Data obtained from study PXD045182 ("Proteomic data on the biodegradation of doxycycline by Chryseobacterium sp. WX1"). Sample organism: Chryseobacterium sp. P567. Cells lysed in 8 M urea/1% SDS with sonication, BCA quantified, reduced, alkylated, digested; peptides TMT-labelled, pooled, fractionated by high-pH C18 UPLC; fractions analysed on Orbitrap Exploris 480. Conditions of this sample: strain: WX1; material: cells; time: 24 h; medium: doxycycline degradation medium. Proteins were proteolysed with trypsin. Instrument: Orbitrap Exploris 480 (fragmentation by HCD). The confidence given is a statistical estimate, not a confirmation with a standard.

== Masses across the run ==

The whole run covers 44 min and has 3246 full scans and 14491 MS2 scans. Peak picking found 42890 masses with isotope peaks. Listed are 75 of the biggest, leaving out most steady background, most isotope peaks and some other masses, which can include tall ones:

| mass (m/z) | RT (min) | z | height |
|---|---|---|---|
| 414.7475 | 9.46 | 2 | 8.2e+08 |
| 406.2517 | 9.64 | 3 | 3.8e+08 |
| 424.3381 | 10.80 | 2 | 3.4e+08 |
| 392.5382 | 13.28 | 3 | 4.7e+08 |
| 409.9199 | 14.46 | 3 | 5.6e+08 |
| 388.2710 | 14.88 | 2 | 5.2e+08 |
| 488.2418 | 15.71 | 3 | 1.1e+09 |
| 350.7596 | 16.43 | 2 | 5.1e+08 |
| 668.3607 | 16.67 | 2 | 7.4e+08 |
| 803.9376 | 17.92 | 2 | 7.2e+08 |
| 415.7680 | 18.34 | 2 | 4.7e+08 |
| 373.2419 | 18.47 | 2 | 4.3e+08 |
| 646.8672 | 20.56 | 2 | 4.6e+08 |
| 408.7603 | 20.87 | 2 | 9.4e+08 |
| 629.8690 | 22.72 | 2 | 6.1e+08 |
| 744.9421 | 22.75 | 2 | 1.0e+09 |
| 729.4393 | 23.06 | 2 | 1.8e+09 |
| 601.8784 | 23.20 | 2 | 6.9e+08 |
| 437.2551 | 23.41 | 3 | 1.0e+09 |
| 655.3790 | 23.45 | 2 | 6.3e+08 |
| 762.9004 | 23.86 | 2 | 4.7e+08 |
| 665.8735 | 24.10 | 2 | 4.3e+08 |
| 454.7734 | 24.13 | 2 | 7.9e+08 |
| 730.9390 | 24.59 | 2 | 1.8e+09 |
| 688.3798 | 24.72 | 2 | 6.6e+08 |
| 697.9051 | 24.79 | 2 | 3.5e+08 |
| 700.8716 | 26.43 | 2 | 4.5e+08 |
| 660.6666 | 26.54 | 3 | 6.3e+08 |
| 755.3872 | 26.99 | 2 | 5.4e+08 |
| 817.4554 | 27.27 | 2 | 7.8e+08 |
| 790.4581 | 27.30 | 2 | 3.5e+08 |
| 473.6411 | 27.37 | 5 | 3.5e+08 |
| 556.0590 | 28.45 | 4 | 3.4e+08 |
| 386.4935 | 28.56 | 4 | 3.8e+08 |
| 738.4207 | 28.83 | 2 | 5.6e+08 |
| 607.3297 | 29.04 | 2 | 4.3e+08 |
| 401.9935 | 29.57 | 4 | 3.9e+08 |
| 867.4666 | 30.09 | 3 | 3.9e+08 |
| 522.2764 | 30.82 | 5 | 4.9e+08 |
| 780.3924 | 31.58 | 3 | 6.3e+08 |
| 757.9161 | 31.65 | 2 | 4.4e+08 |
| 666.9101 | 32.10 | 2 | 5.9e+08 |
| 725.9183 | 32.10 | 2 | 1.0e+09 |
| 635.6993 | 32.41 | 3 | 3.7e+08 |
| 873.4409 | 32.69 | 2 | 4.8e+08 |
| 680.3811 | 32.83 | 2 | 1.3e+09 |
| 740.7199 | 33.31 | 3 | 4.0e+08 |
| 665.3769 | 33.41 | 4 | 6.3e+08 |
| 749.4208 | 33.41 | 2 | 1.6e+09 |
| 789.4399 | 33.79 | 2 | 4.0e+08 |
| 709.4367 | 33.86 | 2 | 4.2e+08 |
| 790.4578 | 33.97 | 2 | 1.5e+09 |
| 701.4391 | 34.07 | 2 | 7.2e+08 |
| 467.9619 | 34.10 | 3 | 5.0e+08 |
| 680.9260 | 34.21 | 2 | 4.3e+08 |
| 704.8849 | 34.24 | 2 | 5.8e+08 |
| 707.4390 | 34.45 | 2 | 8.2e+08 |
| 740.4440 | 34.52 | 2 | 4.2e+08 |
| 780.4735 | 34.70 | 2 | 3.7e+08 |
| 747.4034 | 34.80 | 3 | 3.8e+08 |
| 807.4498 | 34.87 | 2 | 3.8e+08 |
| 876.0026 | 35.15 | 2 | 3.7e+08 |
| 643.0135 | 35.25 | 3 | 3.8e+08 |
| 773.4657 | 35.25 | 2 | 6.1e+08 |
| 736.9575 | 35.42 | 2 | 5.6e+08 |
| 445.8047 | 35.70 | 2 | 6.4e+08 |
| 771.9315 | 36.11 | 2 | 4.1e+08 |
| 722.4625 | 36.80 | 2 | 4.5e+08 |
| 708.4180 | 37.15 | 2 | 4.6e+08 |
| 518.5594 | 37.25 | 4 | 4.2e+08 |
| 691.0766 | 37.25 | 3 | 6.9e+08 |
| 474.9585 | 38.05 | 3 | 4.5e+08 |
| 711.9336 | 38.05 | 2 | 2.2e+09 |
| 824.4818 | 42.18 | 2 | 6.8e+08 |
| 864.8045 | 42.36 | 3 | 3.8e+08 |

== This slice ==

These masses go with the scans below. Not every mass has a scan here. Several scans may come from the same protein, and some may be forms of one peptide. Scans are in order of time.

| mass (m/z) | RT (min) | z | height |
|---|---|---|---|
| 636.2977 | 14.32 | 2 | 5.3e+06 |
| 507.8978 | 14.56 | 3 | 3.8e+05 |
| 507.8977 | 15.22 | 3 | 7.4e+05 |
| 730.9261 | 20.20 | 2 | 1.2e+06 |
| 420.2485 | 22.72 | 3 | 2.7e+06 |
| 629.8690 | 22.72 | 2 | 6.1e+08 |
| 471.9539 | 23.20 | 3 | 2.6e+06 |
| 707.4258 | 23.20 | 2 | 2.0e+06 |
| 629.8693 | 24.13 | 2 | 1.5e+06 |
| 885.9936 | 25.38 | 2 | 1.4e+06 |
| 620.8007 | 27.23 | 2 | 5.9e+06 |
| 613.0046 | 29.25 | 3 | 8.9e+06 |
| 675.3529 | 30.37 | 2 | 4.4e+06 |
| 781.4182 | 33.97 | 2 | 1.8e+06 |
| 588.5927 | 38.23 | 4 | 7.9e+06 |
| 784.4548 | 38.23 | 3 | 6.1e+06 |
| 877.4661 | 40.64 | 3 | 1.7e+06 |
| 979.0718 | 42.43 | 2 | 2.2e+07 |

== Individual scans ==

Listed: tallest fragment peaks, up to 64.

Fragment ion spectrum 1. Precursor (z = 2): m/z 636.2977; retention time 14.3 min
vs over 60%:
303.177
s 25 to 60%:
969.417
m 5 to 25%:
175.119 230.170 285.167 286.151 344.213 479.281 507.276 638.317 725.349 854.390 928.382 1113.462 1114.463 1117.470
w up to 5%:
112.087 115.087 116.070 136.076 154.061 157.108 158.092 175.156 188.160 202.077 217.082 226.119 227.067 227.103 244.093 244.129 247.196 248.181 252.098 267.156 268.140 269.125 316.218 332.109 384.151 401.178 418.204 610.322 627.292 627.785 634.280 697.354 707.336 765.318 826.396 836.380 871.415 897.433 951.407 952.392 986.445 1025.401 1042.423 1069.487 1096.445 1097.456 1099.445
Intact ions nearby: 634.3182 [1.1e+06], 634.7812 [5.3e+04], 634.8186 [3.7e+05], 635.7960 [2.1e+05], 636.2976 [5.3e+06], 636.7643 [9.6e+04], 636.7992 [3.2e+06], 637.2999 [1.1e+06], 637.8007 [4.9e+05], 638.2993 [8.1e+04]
Fragment matches:
m/z 303.177: y2
m/z 969.417: b6
m/z 507.276: b2
m/z 344.213: b1
m/z 175.119: y1
m/z 230.170: whole tag
m/z 638.317: b3
m/z 286.151: y2-17
m/z 854.390: b5
m/z 725.349: b4
m/z 479.281: a2
m/z 928.382: y7
m/z 285.167: y2-18
m/z 627.785: parent-17^2+
m/z 826.396: a5
m/z 952.392: b6-17
m/z 418.204: y3
m/z 765.318: y6
m/z 158.092: y1-17
m/z 316.218: a1
m/z 112.087: R-17 immonium
m/z 634.280: y5
m/z 610.322: a3
m/z 627.292: parent-18^2+
m/z 951.407: b6-18
m/z 707.336: b4-18
m/z 244.093: internal-DQ
m/z 697.354: a4
m/z 401.178: y3-17
m/z 157.108: y1-18
m/z 217.082: internal-SE
m/z 332.109: internal-SED
m/z 836.380: b5-18
m/z 136.076: Y immonium
Interpretation: (+229.16)-NYMSEDQR (firm, 99%)
Source protein: CocE/NonD family hydrolase (EU348_04825, A0A411DJI7, Chryseobacterium indologenes)

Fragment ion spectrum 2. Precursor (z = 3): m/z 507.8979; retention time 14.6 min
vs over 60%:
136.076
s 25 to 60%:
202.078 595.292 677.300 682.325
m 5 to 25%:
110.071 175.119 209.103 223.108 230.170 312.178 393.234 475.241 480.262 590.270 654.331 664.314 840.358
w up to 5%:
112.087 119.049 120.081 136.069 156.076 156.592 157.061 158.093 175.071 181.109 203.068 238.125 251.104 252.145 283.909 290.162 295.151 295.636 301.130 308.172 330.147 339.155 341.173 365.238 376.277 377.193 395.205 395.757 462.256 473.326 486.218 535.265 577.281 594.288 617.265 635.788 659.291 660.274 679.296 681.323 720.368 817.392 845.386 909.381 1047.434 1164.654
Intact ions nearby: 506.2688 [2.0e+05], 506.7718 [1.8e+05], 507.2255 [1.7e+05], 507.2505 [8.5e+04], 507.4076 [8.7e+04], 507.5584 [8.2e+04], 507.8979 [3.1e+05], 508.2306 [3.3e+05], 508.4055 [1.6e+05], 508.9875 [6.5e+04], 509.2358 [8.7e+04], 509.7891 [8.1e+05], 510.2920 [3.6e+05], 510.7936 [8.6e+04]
Fragment matches:
m/z 136.076: Y immonium
m/z 595.292: b3
m/z 682.325: b4
m/z 677.300: y5
m/z 475.241: y3
m/z 175.119: y1
m/z 110.071: H immonium
m/z 590.270: y4
m/z 312.178: y2
m/z 664.314: b4-18
m/z 230.170: whole tag
m/z 393.234: b1
m/z 480.262: b2
m/z 654.331: a4
m/z 223.108: internal-SY-28
m/z 840.358: y6
m/z 817.392: a5
m/z 238.125: y3^2+
m/z 295.151: y2-17
m/z 659.291: y5-18
m/z 660.274: y5-17
m/z 158.093: y1-17
m/z 462.256: b2-18
m/z 339.155: y5^2+
m/z 845.386: b5
m/z 301.130: internal-YH
m/z 203.068: internal-SD
m/z 365.238: a1
m/z 112.087: R-17 immonium
m/z 295.636: y4^2+
m/z 175.071: internal-SD-28
m/z 577.281: b3-18
m/z 251.104: internal-SY
m/z 156.592: y2^2+
m/z 909.381: y7-18
m/z 330.147: y5-18^2+
Interpretation: (+229.16)-YSDSYSDYHR (firm, 99%)
Source protein: Uncharacterized protein (EU348_19720, A0A411DSD9, Chryseobacterium indologenes)

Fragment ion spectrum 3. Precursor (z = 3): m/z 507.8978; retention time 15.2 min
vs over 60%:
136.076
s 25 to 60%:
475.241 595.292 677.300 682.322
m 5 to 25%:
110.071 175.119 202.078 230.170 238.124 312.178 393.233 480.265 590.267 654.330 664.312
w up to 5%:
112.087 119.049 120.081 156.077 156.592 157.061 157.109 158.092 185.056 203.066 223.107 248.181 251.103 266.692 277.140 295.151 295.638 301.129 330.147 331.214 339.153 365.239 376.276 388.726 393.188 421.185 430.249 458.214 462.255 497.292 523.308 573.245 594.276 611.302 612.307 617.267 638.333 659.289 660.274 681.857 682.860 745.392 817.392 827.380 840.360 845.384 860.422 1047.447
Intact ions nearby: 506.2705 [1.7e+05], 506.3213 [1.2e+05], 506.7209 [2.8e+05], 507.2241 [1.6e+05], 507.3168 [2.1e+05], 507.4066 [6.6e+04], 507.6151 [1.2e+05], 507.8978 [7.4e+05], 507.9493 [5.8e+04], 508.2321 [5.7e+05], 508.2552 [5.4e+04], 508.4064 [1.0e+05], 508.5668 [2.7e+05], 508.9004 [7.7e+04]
Same precursor as scan 2. Recurring here: scan 2's y2^2+, y3, y3^2+, y4, y4^2+, y5, y5^2+ and y6.
Fragment matches:
m/z 136.076: Y immonium
m/z 595.292: b3
m/z 682.322: b4
m/z 677.300: y5
m/z 475.241: y3
m/z 110.071: H immonium
m/z 175.119: y1
m/z 590.267: y4
m/z 664.312: b4-18
m/z 312.178: y2
m/z 230.170: whole tag
m/z 393.233: b1
m/z 480.265: b2
m/z 654.330: a4
m/z 238.124: y3^2+
m/z 840.360: y6
m/z 817.392: a5
m/z 295.151: y2-17
m/z 462.255: b2-18
m/z 660.274: y5-17
m/z 223.107: internal-SY-28
m/z 1047.447: b7
m/z 845.384: b5
m/z 659.289: y5-18
m/z 158.092: y1-17
m/z 301.129: internal-YH
m/z 365.239: a1
m/z 112.087: R-17 immonium
m/z 251.103: internal-SY
m/z 295.638: y4^2+
m/z 339.153: y5^2+
m/z 458.214: y3-17
m/z 330.147: y5-18^2+
m/z 203.066: internal-SD
m/z 156.592: y2^2+
m/z 827.380: b5-18
m/z 573.245: y4-17
m/z 185.056: internal-SD-18
m/z 157.109: y1-18
Interpretation: (+229.16)-YSDSYSDYHR (firm, 99%)
Source protein: Uncharacterized protein (EU348_19720, A0A411DSD9, Chryseobacterium indologenes)

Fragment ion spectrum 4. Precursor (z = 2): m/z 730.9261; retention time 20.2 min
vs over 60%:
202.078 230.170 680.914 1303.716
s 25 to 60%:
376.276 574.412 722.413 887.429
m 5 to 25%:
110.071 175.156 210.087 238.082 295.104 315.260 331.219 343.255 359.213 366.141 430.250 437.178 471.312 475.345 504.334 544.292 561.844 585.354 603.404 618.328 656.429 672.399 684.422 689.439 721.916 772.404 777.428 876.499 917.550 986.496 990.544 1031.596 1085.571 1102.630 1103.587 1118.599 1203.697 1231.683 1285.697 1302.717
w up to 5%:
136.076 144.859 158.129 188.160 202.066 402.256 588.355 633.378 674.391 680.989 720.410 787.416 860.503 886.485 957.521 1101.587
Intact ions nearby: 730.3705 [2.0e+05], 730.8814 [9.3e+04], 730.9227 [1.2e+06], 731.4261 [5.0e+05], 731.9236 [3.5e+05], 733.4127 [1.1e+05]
Fragment matches:
m/z 230.170: whole tag
m/z 376.276: y1
m/z 722.413: parent-17^2+
m/z 1085.571: b8
m/z 721.916: parent-18^2+
m/z 777.428: y5
m/z 343.255: b1
m/z 585.354: b3
m/z 1118.599: y8
m/z 471.312: b2
m/z 504.334: y2
m/z 315.260: a1
m/z 684.422: b4
m/z 876.499: y6
m/z 990.544: y7
m/z 656.429: a4
m/z 957.521: b7
m/z 633.378: y3
m/z 1101.587: y8-17
m/z 720.410: y4
Interpretation: (+229.16)-IQNVGSEQK(+229.16) (firm, 99%)
Source protein: ABC transporter substrate-binding protein (EU348_02875, A0A411DU07, Chryseobacterium indologenes)

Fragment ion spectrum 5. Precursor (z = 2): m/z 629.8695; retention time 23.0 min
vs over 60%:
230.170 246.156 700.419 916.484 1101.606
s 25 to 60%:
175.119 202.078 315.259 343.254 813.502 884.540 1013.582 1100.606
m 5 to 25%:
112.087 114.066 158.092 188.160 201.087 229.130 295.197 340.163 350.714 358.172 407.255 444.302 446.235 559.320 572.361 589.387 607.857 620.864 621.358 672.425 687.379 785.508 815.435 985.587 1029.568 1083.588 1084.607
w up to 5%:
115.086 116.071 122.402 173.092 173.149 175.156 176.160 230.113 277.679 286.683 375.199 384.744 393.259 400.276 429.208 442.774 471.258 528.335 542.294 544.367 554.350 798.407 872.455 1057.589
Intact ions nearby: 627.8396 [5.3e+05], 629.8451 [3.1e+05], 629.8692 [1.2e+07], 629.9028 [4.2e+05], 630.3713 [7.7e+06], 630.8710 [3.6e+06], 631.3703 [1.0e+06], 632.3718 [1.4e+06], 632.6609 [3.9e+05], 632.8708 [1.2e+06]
Fragment matches:
m/z 246.156: y2
m/z 230.170: whole tag
m/z 916.484: y8
m/z 700.419: b4
m/z 175.119: y1
m/z 1013.582: b7
m/z 343.254: b1
m/z 315.259: a1
m/z 813.502: b5
m/z 884.540: b6
m/z 572.361: b3
m/z 229.130: y2-17
m/z 444.302: b2
m/z 158.092: y1-17
m/z 621.358: parent-17^2+
m/z 815.435: y7
m/z 687.379: y6
m/z 358.172: y3-17
m/z 620.864: parent-18^2+
m/z 672.425: a4
m/z 985.587: a7
m/z 559.320: y5
m/z 201.087: internal-AE
m/z 446.235: y4
m/z 785.508: a5
m/z 112.087: R-17 immonium
m/z 429.208: y4-17
m/z 375.199: y3
m/z 544.367: a3
m/z 471.258: internal-TQQI
m/z 542.294: y5-17
m/z 230.113: internal-TQ
m/z 798.407: y7-17
m/z 173.092: internal-AE-28
m/z 554.350: b3-18
Interpretation: (+229.16)-ITQQIAEAR (firm, 99%)
Source protein: Transcription elongation factor GreA (greA, A0A1Z3W8L1, Chryseobacterium indologenes)

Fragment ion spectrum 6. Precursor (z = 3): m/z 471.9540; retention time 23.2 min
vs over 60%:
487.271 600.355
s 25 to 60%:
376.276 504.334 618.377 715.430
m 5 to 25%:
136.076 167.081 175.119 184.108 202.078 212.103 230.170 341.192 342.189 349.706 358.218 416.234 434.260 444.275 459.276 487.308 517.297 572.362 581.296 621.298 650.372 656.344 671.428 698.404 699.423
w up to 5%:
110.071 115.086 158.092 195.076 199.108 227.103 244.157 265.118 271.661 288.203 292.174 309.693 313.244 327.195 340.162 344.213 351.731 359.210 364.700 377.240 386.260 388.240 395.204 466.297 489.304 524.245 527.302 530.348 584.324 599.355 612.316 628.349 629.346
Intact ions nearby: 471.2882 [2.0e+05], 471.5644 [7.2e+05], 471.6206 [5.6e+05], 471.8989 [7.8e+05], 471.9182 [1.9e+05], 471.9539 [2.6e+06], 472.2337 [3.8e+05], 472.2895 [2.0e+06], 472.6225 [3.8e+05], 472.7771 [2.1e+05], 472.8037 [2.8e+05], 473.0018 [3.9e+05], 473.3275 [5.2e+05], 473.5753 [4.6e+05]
Fragment matches:
m/z 600.355: b4
m/z 487.271: b3
m/z 376.276: y1
m/z 618.377: y3
m/z 715.430: y4
m/z 504.334: y2
m/z 699.423: b5
m/z 230.170: whole tag
m/z 212.103: internal-PN
m/z 572.362: a4
m/z 358.218: y4^2+
m/z 416.234: b2
m/z 459.276: a3
m/z 349.706: y4-17^2+
m/z 671.428: a5
m/z 698.404: y4-17
m/z 487.308: y2-17
m/z 184.108: internal-PN-28
m/z 340.162: internal-PNQ
m/z 388.240: a2
m/z 309.693: y3^2+
m/z 244.157: y2-17^2+
Interpretation: (+229.16)-GEALVPNQK(+229.16) (firm, 99%)
Source protein: CocE/NonD family hydrolase (EU348_04825, A0A411DJI7, Chryseobacterium indologenes)

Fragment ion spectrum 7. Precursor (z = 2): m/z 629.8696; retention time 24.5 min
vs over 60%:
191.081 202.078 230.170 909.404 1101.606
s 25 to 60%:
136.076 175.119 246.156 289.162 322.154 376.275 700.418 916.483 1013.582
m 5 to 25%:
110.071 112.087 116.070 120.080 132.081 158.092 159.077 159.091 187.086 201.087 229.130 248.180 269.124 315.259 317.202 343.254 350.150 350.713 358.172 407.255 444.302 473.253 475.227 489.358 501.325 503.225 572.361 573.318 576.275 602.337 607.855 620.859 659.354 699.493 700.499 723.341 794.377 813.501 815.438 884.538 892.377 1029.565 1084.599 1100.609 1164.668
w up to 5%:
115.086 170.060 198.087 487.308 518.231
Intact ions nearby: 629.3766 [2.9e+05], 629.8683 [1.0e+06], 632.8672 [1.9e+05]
Same precursor as scan 5. The peaks in common include that scan's b4, b5, b6, b7, y1, y2, y7 and y8.
Fragment matches:
m/z 230.170: whole tag
m/z 246.156: y2
m/z 175.119: y1
m/z 916.483: y8
m/z 700.418: b4
m/z 1013.582: b7
m/z 315.259: a1
m/z 343.254: b1
m/z 813.501: b5
m/z 572.361: b3
m/z 884.538: b6
m/z 158.092: y1-17
m/z 444.302: b2
m/z 815.438: y7
m/z 358.172: y3-17
m/z 620.859: parent-18^2+
m/z 112.087: R-17 immonium
m/z 229.130: y2-17
Interpretation: (+229.16)-ITQQIAEAR (firm, 99%)
Source protein: Transcription elongation factor GreA (greA, A0A1Z3W8L1, Chryseobacterium indologenes)

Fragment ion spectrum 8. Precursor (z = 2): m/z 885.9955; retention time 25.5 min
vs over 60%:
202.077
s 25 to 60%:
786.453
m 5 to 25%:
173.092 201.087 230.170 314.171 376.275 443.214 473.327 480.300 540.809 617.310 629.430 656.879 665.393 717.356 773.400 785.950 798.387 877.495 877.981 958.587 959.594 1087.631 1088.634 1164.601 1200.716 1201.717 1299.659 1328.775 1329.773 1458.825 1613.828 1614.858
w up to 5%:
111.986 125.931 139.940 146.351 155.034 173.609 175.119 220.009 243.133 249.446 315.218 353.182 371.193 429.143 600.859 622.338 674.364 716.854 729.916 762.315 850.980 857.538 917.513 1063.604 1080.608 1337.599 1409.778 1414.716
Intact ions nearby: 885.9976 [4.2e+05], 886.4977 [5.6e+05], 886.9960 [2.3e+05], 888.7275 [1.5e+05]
Fragment matches:
m/z 201.087: b2
m/z 230.170: whole tag
m/z 473.327: y2
m/z 376.275: y1
m/z 1329.773: y9 iso1
m/z 314.171: b3
m/z 1200.716: y8
m/z 1087.631: y7
m/z 443.214: b4
m/z 959.594: y6 iso1
m/z 1328.775: y9
m/z 958.587: y6
m/z 629.430: y3
m/z 785.950: y11^2+
m/z 173.092: a2
m/z 371.193: internal-LEQ
m/z 857.538: y5
m/z 353.182: internal-LEQ-18
m/z 600.859: y8^2+
Interpretation: AELEQLETVERPK(+229.16) (firm, 99%)
Source protein: Transcription elongation factor GreA (greA, A0A1Z3W8L1, Chryseobacterium indologenes)

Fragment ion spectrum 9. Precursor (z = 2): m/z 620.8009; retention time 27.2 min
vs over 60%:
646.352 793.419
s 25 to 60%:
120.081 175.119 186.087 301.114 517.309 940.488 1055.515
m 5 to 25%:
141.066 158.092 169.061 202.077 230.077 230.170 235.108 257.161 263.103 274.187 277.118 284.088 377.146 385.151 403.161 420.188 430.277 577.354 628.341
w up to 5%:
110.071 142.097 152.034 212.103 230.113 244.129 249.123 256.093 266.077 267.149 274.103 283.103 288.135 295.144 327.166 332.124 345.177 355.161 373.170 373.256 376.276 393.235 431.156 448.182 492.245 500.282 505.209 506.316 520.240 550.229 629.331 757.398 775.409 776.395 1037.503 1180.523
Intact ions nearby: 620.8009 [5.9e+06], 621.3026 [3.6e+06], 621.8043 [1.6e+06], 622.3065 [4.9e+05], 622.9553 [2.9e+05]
Fragment matches:
m/z 793.419: y7
m/z 646.352: y6
m/z 301.114: b3
m/z 517.309: y5
m/z 120.081: F immonium
m/z 940.488: y8
m/z 1055.515: y9
m/z 186.087: b2
m/z 175.119: y1
m/z 169.061: b2-17
m/z 284.088: b3-17
m/z 230.077: internal-ND
m/z 430.277: y4
m/z 235.108: internal-DF-28
m/z 628.341: y6-18
m/z 257.161: y2-17
m/z 158.092: a2
m/z 274.187: y2
m/z 377.146: internal-NDF
m/z 263.103: internal-DF
m/z 277.118: internal-FE
m/z 420.188: a4
m/z 267.149: internal-FF-28
m/z 244.129: internal-SGV
m/z 775.409: y7-18
m/z 283.103: b3-18
m/z 431.156: b4-17
m/z 776.395: y7-17
m/z 256.093: internal-ESG-18
m/z 500.282: y5-17
m/z 295.144: internal-FF
m/z 1037.503: y9-18
m/z 249.123: internal-FE-28
m/z 629.331: y6-17
m/z 373.170: internal-ESGV
m/z 448.182: b4
m/z 274.103: internal-ESG
m/z 373.256: y3
Interpretation: ANDFFESGVVR (firm, 99%)
Source protein: ABC transporter substrate-binding protein (EU348_02875, A0A411DU07, Chryseobacterium indologenes)

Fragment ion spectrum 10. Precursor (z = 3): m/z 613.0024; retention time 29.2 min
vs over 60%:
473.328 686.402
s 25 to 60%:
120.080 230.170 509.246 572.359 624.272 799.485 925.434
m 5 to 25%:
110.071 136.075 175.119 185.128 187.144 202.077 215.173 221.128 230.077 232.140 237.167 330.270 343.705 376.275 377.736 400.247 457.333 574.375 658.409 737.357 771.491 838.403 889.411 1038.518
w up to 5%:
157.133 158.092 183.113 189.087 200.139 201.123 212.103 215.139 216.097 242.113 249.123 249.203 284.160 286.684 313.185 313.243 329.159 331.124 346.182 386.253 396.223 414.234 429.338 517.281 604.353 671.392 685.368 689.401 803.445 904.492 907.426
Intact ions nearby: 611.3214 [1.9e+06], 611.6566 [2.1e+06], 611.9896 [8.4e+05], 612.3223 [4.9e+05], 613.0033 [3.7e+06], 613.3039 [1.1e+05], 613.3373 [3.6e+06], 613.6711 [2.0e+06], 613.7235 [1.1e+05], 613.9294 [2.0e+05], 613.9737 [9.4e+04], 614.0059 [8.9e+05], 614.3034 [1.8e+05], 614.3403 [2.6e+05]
Fragment matches:
m/z 686.402: b4
m/z 925.434: y8
m/z 509.246: y4
m/z 572.359: b3
m/z 230.170: whole tag
m/z 799.485: b5
m/z 624.272: y5
m/z 1038.518: y9
m/z 457.333: b2
m/z 771.491: a5
m/z 838.403: y7
m/z 230.077: internal-DN
m/z 737.357: y6
m/z 343.705: b4^2+
m/z 330.270: a1
m/z 175.119: y1
m/z 136.075: Y immonium
m/z 187.144: internal-TI-28
m/z 400.247: b5^2+
m/z 658.409: a4
m/z 232.140: y2
m/z 329.159: y3-17
m/z 215.139: internal-TI
m/z 189.087: internal-ST
m/z 158.092: y1-17
m/z 183.113: internal-IS-18
m/z 201.123: internal-IS
m/z 346.182: y3
m/z 907.426: y8-18
m/z 429.338: a2
m/z 286.684: b3^2+
Interpretation: K(+229.16)VDNIISTIDYNGR (firm, 98%)
Source protein: Transketolase (AOB46_15700, A0A0N0IV37, Chryseobacterium indologenes)

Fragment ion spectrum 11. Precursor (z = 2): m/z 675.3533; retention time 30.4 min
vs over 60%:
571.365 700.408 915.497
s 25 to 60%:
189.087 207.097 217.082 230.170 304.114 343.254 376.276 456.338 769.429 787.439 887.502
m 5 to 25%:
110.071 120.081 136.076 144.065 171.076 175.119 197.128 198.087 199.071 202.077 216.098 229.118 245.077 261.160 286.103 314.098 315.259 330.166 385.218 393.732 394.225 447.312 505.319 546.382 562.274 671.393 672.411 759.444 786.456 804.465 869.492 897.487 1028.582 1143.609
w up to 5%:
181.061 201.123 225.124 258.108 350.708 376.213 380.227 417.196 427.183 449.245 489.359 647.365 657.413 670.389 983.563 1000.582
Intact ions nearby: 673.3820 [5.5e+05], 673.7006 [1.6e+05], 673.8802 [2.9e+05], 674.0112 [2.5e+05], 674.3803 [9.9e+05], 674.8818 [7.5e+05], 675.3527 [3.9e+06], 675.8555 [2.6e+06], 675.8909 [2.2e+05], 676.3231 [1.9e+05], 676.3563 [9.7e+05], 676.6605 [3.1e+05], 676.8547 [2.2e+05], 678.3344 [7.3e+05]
Fragment matches:
m/z 915.497: b6
m/z 700.408: b4
m/z 571.365: b3
m/z 787.439: b5
m/z 217.082: internal-ES
m/z 189.087: y2-18
m/z 769.429: b5-18
m/z 456.338: b2
m/z 343.254: b1
m/z 887.502: a6
m/z 230.170: whole tag
m/z 207.097: y2
m/z 304.114: y3-18
m/z 897.487: b6-18
m/z 1143.609: b8
m/z 1028.582: b7
m/z 672.411: a4
m/z 229.118: internal-ID
m/z 216.098: internal-SQ
m/z 199.071: internal-ES-18
m/z 198.087: internal-SQ-18
m/z 315.259: a1
m/z 759.444: a5
m/z 245.077: internal-DE
m/z 330.166: internal-LDT
m/z 1000.582: a7
m/z 201.123: internal-ID-28
m/z 417.196: y4-18
Interpretation: (+229.16)-IIDESQLDTS (firm, 99%)
Source protein: Transcription elongation factor GreA (greA, A0A1Z3W8L1, Chryseobacterium indologenes)

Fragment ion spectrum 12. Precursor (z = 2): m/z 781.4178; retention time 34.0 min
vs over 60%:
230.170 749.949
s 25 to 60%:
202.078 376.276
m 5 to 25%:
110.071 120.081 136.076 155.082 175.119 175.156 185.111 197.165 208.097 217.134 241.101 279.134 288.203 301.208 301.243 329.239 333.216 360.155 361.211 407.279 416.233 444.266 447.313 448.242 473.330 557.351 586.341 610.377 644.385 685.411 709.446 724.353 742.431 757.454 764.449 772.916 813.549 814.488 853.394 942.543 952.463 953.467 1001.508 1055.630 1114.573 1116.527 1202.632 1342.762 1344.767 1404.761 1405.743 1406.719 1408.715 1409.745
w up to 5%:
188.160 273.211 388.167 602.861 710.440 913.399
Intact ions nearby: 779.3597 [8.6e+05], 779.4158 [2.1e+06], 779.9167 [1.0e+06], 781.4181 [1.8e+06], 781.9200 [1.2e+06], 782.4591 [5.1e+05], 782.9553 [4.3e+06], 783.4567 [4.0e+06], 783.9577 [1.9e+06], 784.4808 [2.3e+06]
Fragment matches:
m/z 230.170: whole tag
m/z 376.276: y1
m/z 853.394: b5
m/z 610.377: y3
m/z 136.076: Y immonium
m/z 361.211: b1
m/z 447.313: y2
m/z 952.463: b6
m/z 333.216: a1
m/z 448.242: b2
m/z 120.081: F immonium
m/z 724.353: b4
m/z 709.446: y4
Interpretation: (+229.16)-MSFEEVYAK(+229.16) (firm, 99%)
Source protein: ABC transporter substrate-binding protein (EU348_02875, A0A411DU07, Chryseobacterium indologenes)

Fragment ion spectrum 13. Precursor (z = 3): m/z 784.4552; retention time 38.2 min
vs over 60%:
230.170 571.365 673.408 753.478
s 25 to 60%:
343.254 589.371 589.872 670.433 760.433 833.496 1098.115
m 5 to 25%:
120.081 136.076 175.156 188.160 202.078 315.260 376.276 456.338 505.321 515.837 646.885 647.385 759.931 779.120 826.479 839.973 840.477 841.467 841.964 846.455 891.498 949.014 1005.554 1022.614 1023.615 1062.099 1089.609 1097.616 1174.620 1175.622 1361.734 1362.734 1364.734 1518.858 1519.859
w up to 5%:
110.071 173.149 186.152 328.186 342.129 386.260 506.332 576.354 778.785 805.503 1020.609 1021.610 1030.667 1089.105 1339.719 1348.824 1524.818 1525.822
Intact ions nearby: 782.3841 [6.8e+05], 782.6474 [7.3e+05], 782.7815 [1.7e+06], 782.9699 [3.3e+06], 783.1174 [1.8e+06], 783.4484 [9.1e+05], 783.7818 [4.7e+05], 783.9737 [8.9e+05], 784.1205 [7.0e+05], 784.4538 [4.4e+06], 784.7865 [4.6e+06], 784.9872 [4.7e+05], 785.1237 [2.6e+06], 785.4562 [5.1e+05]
Fragment matches:
m/z 230.170: whole tag
m/z 673.408: y4
m/z 571.365: b3
m/z 589.872: y6^2+ iso1
m/z 589.371: y6^2+
m/z 343.254: b1
m/z 670.433: b4
m/z 833.496: b5
m/z 376.276: y1
m/z 759.931: y9^2+
m/z 315.260: a1
m/z 1175.622: b8 iso1
m/z 456.338: b2
m/z 1174.620: b8
m/z 136.076: Y immonium
m/z 505.321: y2
m/z 515.837: y5^2+
m/z 779.120: parent-17^3+ iso1
m/z 839.973: b10^2+
m/z 841.467: y10^2+
m/z 846.455: internal-PEDFK(+229.16)
m/z 1518.858: y9
m/z 120.081: F immonium
m/z 646.885: y7^2+
m/z 805.503: a5
m/z 342.129: internal-PED
m/z 576.354: y3
m/z 328.186: internal-IDV
m/z 1030.667: y5
m/z 778.785: parent-17^3+
Interpretation: (+229.16)-LIDVYPEDFK(+229.16)PAEK(+229.16) (firm, 99%)
Source protein: CocE/NonD family hydrolase (EU348_04825, A0A411DJI7, Chryseobacterium indologenes)

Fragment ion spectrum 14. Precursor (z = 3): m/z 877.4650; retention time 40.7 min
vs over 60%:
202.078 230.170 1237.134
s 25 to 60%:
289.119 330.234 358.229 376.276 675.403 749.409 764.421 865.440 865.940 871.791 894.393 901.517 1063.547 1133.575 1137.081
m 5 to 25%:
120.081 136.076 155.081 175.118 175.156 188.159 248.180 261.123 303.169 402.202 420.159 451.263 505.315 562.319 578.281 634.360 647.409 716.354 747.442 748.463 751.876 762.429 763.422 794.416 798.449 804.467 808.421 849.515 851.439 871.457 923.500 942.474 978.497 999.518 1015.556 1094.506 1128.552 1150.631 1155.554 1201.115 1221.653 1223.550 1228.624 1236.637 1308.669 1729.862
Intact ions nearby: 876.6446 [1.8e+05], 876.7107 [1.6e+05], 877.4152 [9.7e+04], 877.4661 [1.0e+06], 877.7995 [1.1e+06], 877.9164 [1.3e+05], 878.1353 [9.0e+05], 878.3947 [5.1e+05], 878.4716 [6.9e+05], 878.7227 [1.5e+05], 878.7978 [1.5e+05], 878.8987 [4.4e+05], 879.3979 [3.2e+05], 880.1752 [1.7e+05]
Fragment matches: no ion series assigned
Interpretation: unassigned

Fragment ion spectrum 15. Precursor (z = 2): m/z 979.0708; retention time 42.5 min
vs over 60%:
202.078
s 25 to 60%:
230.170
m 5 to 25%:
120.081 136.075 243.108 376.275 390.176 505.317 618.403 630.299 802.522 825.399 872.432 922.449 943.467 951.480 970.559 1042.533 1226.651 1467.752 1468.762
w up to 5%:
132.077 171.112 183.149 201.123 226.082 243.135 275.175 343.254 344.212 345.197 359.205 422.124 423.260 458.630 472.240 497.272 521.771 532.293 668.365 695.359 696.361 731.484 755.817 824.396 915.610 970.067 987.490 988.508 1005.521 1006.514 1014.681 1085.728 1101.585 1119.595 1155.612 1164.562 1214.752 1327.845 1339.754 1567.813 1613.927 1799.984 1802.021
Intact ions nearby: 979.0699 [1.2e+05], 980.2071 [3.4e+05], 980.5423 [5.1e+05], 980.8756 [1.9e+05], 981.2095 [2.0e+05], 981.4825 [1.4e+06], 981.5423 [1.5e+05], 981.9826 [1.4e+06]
Fragment matches:
m/z 230.170: whole tag
m/z 376.275: y1
m/z 1042.533: b8
m/z 630.299: b4
m/z 970.559: parent-17^2+
m/z 802.522: y5
m/z 618.403: y3
m/z 1226.651: b10
m/z 505.317: y2
m/z 943.467: b7
m/z 872.432: b6
m/z 1613.927: y13
m/z 731.484: y4
m/z 915.610: y6
m/z 1155.612: b9
m/z 1339.754: b11
m/z 1014.681: y7
m/z 344.212: b1
m/z 970.067: parent-18^2+
m/z 1327.845: y10
m/z 1214.752: y9
m/z 497.272: b3-18
Interpretation: (+229.16)-NGNDLEAVIAILEK(+229.16) (firm, 99%)
Source protein: Transketolase (AOB46_15700, A0A0N0IV37, Chryseobacterium indologenes)

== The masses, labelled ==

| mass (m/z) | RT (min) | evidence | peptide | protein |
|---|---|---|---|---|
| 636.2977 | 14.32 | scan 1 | (+229.16)-NYMSEDQR | CocE/NonD family hydrolase (A0A411DJI7) |
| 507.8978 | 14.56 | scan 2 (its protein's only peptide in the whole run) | (+229.16)-YSDSYSDYHR | Uncharacterized protein (A0A411DSD9) (rests on one peptide) |
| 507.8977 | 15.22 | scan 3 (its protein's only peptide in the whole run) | (+229.16)-YSDSYSDYHR | Uncharacterized protein (A0A411DSD9) (rests on one peptide) |
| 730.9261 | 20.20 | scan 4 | (+229.16)-IQNVGSEQK(+229.16) | ABC transporter substrate-binding protein (A0A411DU07) |
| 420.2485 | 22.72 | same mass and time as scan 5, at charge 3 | (+229.16)-ITQQIAEAR | greA |
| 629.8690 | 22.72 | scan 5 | (+229.16)-ITQQIAEAR | greA |
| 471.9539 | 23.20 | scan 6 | (+229.16)-GEALVPNQK(+229.16) | CocE/NonD family hydrolase (A0A411DJI7) |
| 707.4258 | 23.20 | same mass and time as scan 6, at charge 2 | (+229.16)-GEALVPNQK(+229.16) | CocE/NonD family hydrolase (A0A411DJI7) |
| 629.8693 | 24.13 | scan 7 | (+229.16)-ITQQIAEAR | greA |
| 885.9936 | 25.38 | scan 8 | AELEQLETVERPK(+229.16) | greA |
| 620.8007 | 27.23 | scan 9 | ANDFFESGVVR | ABC transporter substrate-binding protein (A0A411DU07) |
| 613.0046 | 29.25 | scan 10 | K(+229.16)VDNIISTIDYNGR | Transketolase (A0A0N0IV37) |
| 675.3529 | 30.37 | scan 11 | (+229.16)-IIDESQLDTS | greA |
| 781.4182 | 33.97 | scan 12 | (+229.16)-MSFEEVYAK(+229.16) | ABC transporter substrate-binding protein (A0A411DU07) |
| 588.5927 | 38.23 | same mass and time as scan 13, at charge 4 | (+229.16)-LIDVYPEDFK(+229.16)PAEK(+229.16) | CocE/NonD family hydrolase (A0A411DJI7) |
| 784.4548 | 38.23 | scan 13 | (+229.16)-LIDVYPEDFK(+229.16)PAEK(+229.16) | CocE/NonD family hydrolase (A0A411DJI7) |
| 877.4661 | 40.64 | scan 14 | not assigned | - |
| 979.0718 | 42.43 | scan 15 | (+229.16)-NGNDLEAVIAILEK(+229.16) | Transketolase (A0A0N0IV37) |

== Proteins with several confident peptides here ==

- Scans 1, 6 and 13: 3 peptides of CocE/NonD family hydrolase (EU348_04825, A0A411DJI7, Chryseobacterium indologenes). These scans cover residues 447-454, 499-512 and 541-549 of its 619 residues.
- Scans 4, 9 and 12: 3 peptides of ABC transporter substrate-binding protein (EU348_02875, A0A411DU07, Chryseobacterium indologenes). These scans cover residues 66-74, 211-219 and 267-277 of its 306 residues.
- Scans 5, 7, 8 and 11: 3 peptides of Transcription elongation factor GreA (greA, A0A1Z3W8L1, Chryseobacterium indologenes). These scans cover residues 15-36 and 73-82 of its 156 residues.
- Scans 10 and 15: 2 peptides of Transketolase (AOB46_15700, A0A0N0IV37, Chryseobacterium indologenes). These scans cover residues 169-182 and 213-226 of its 283 residues.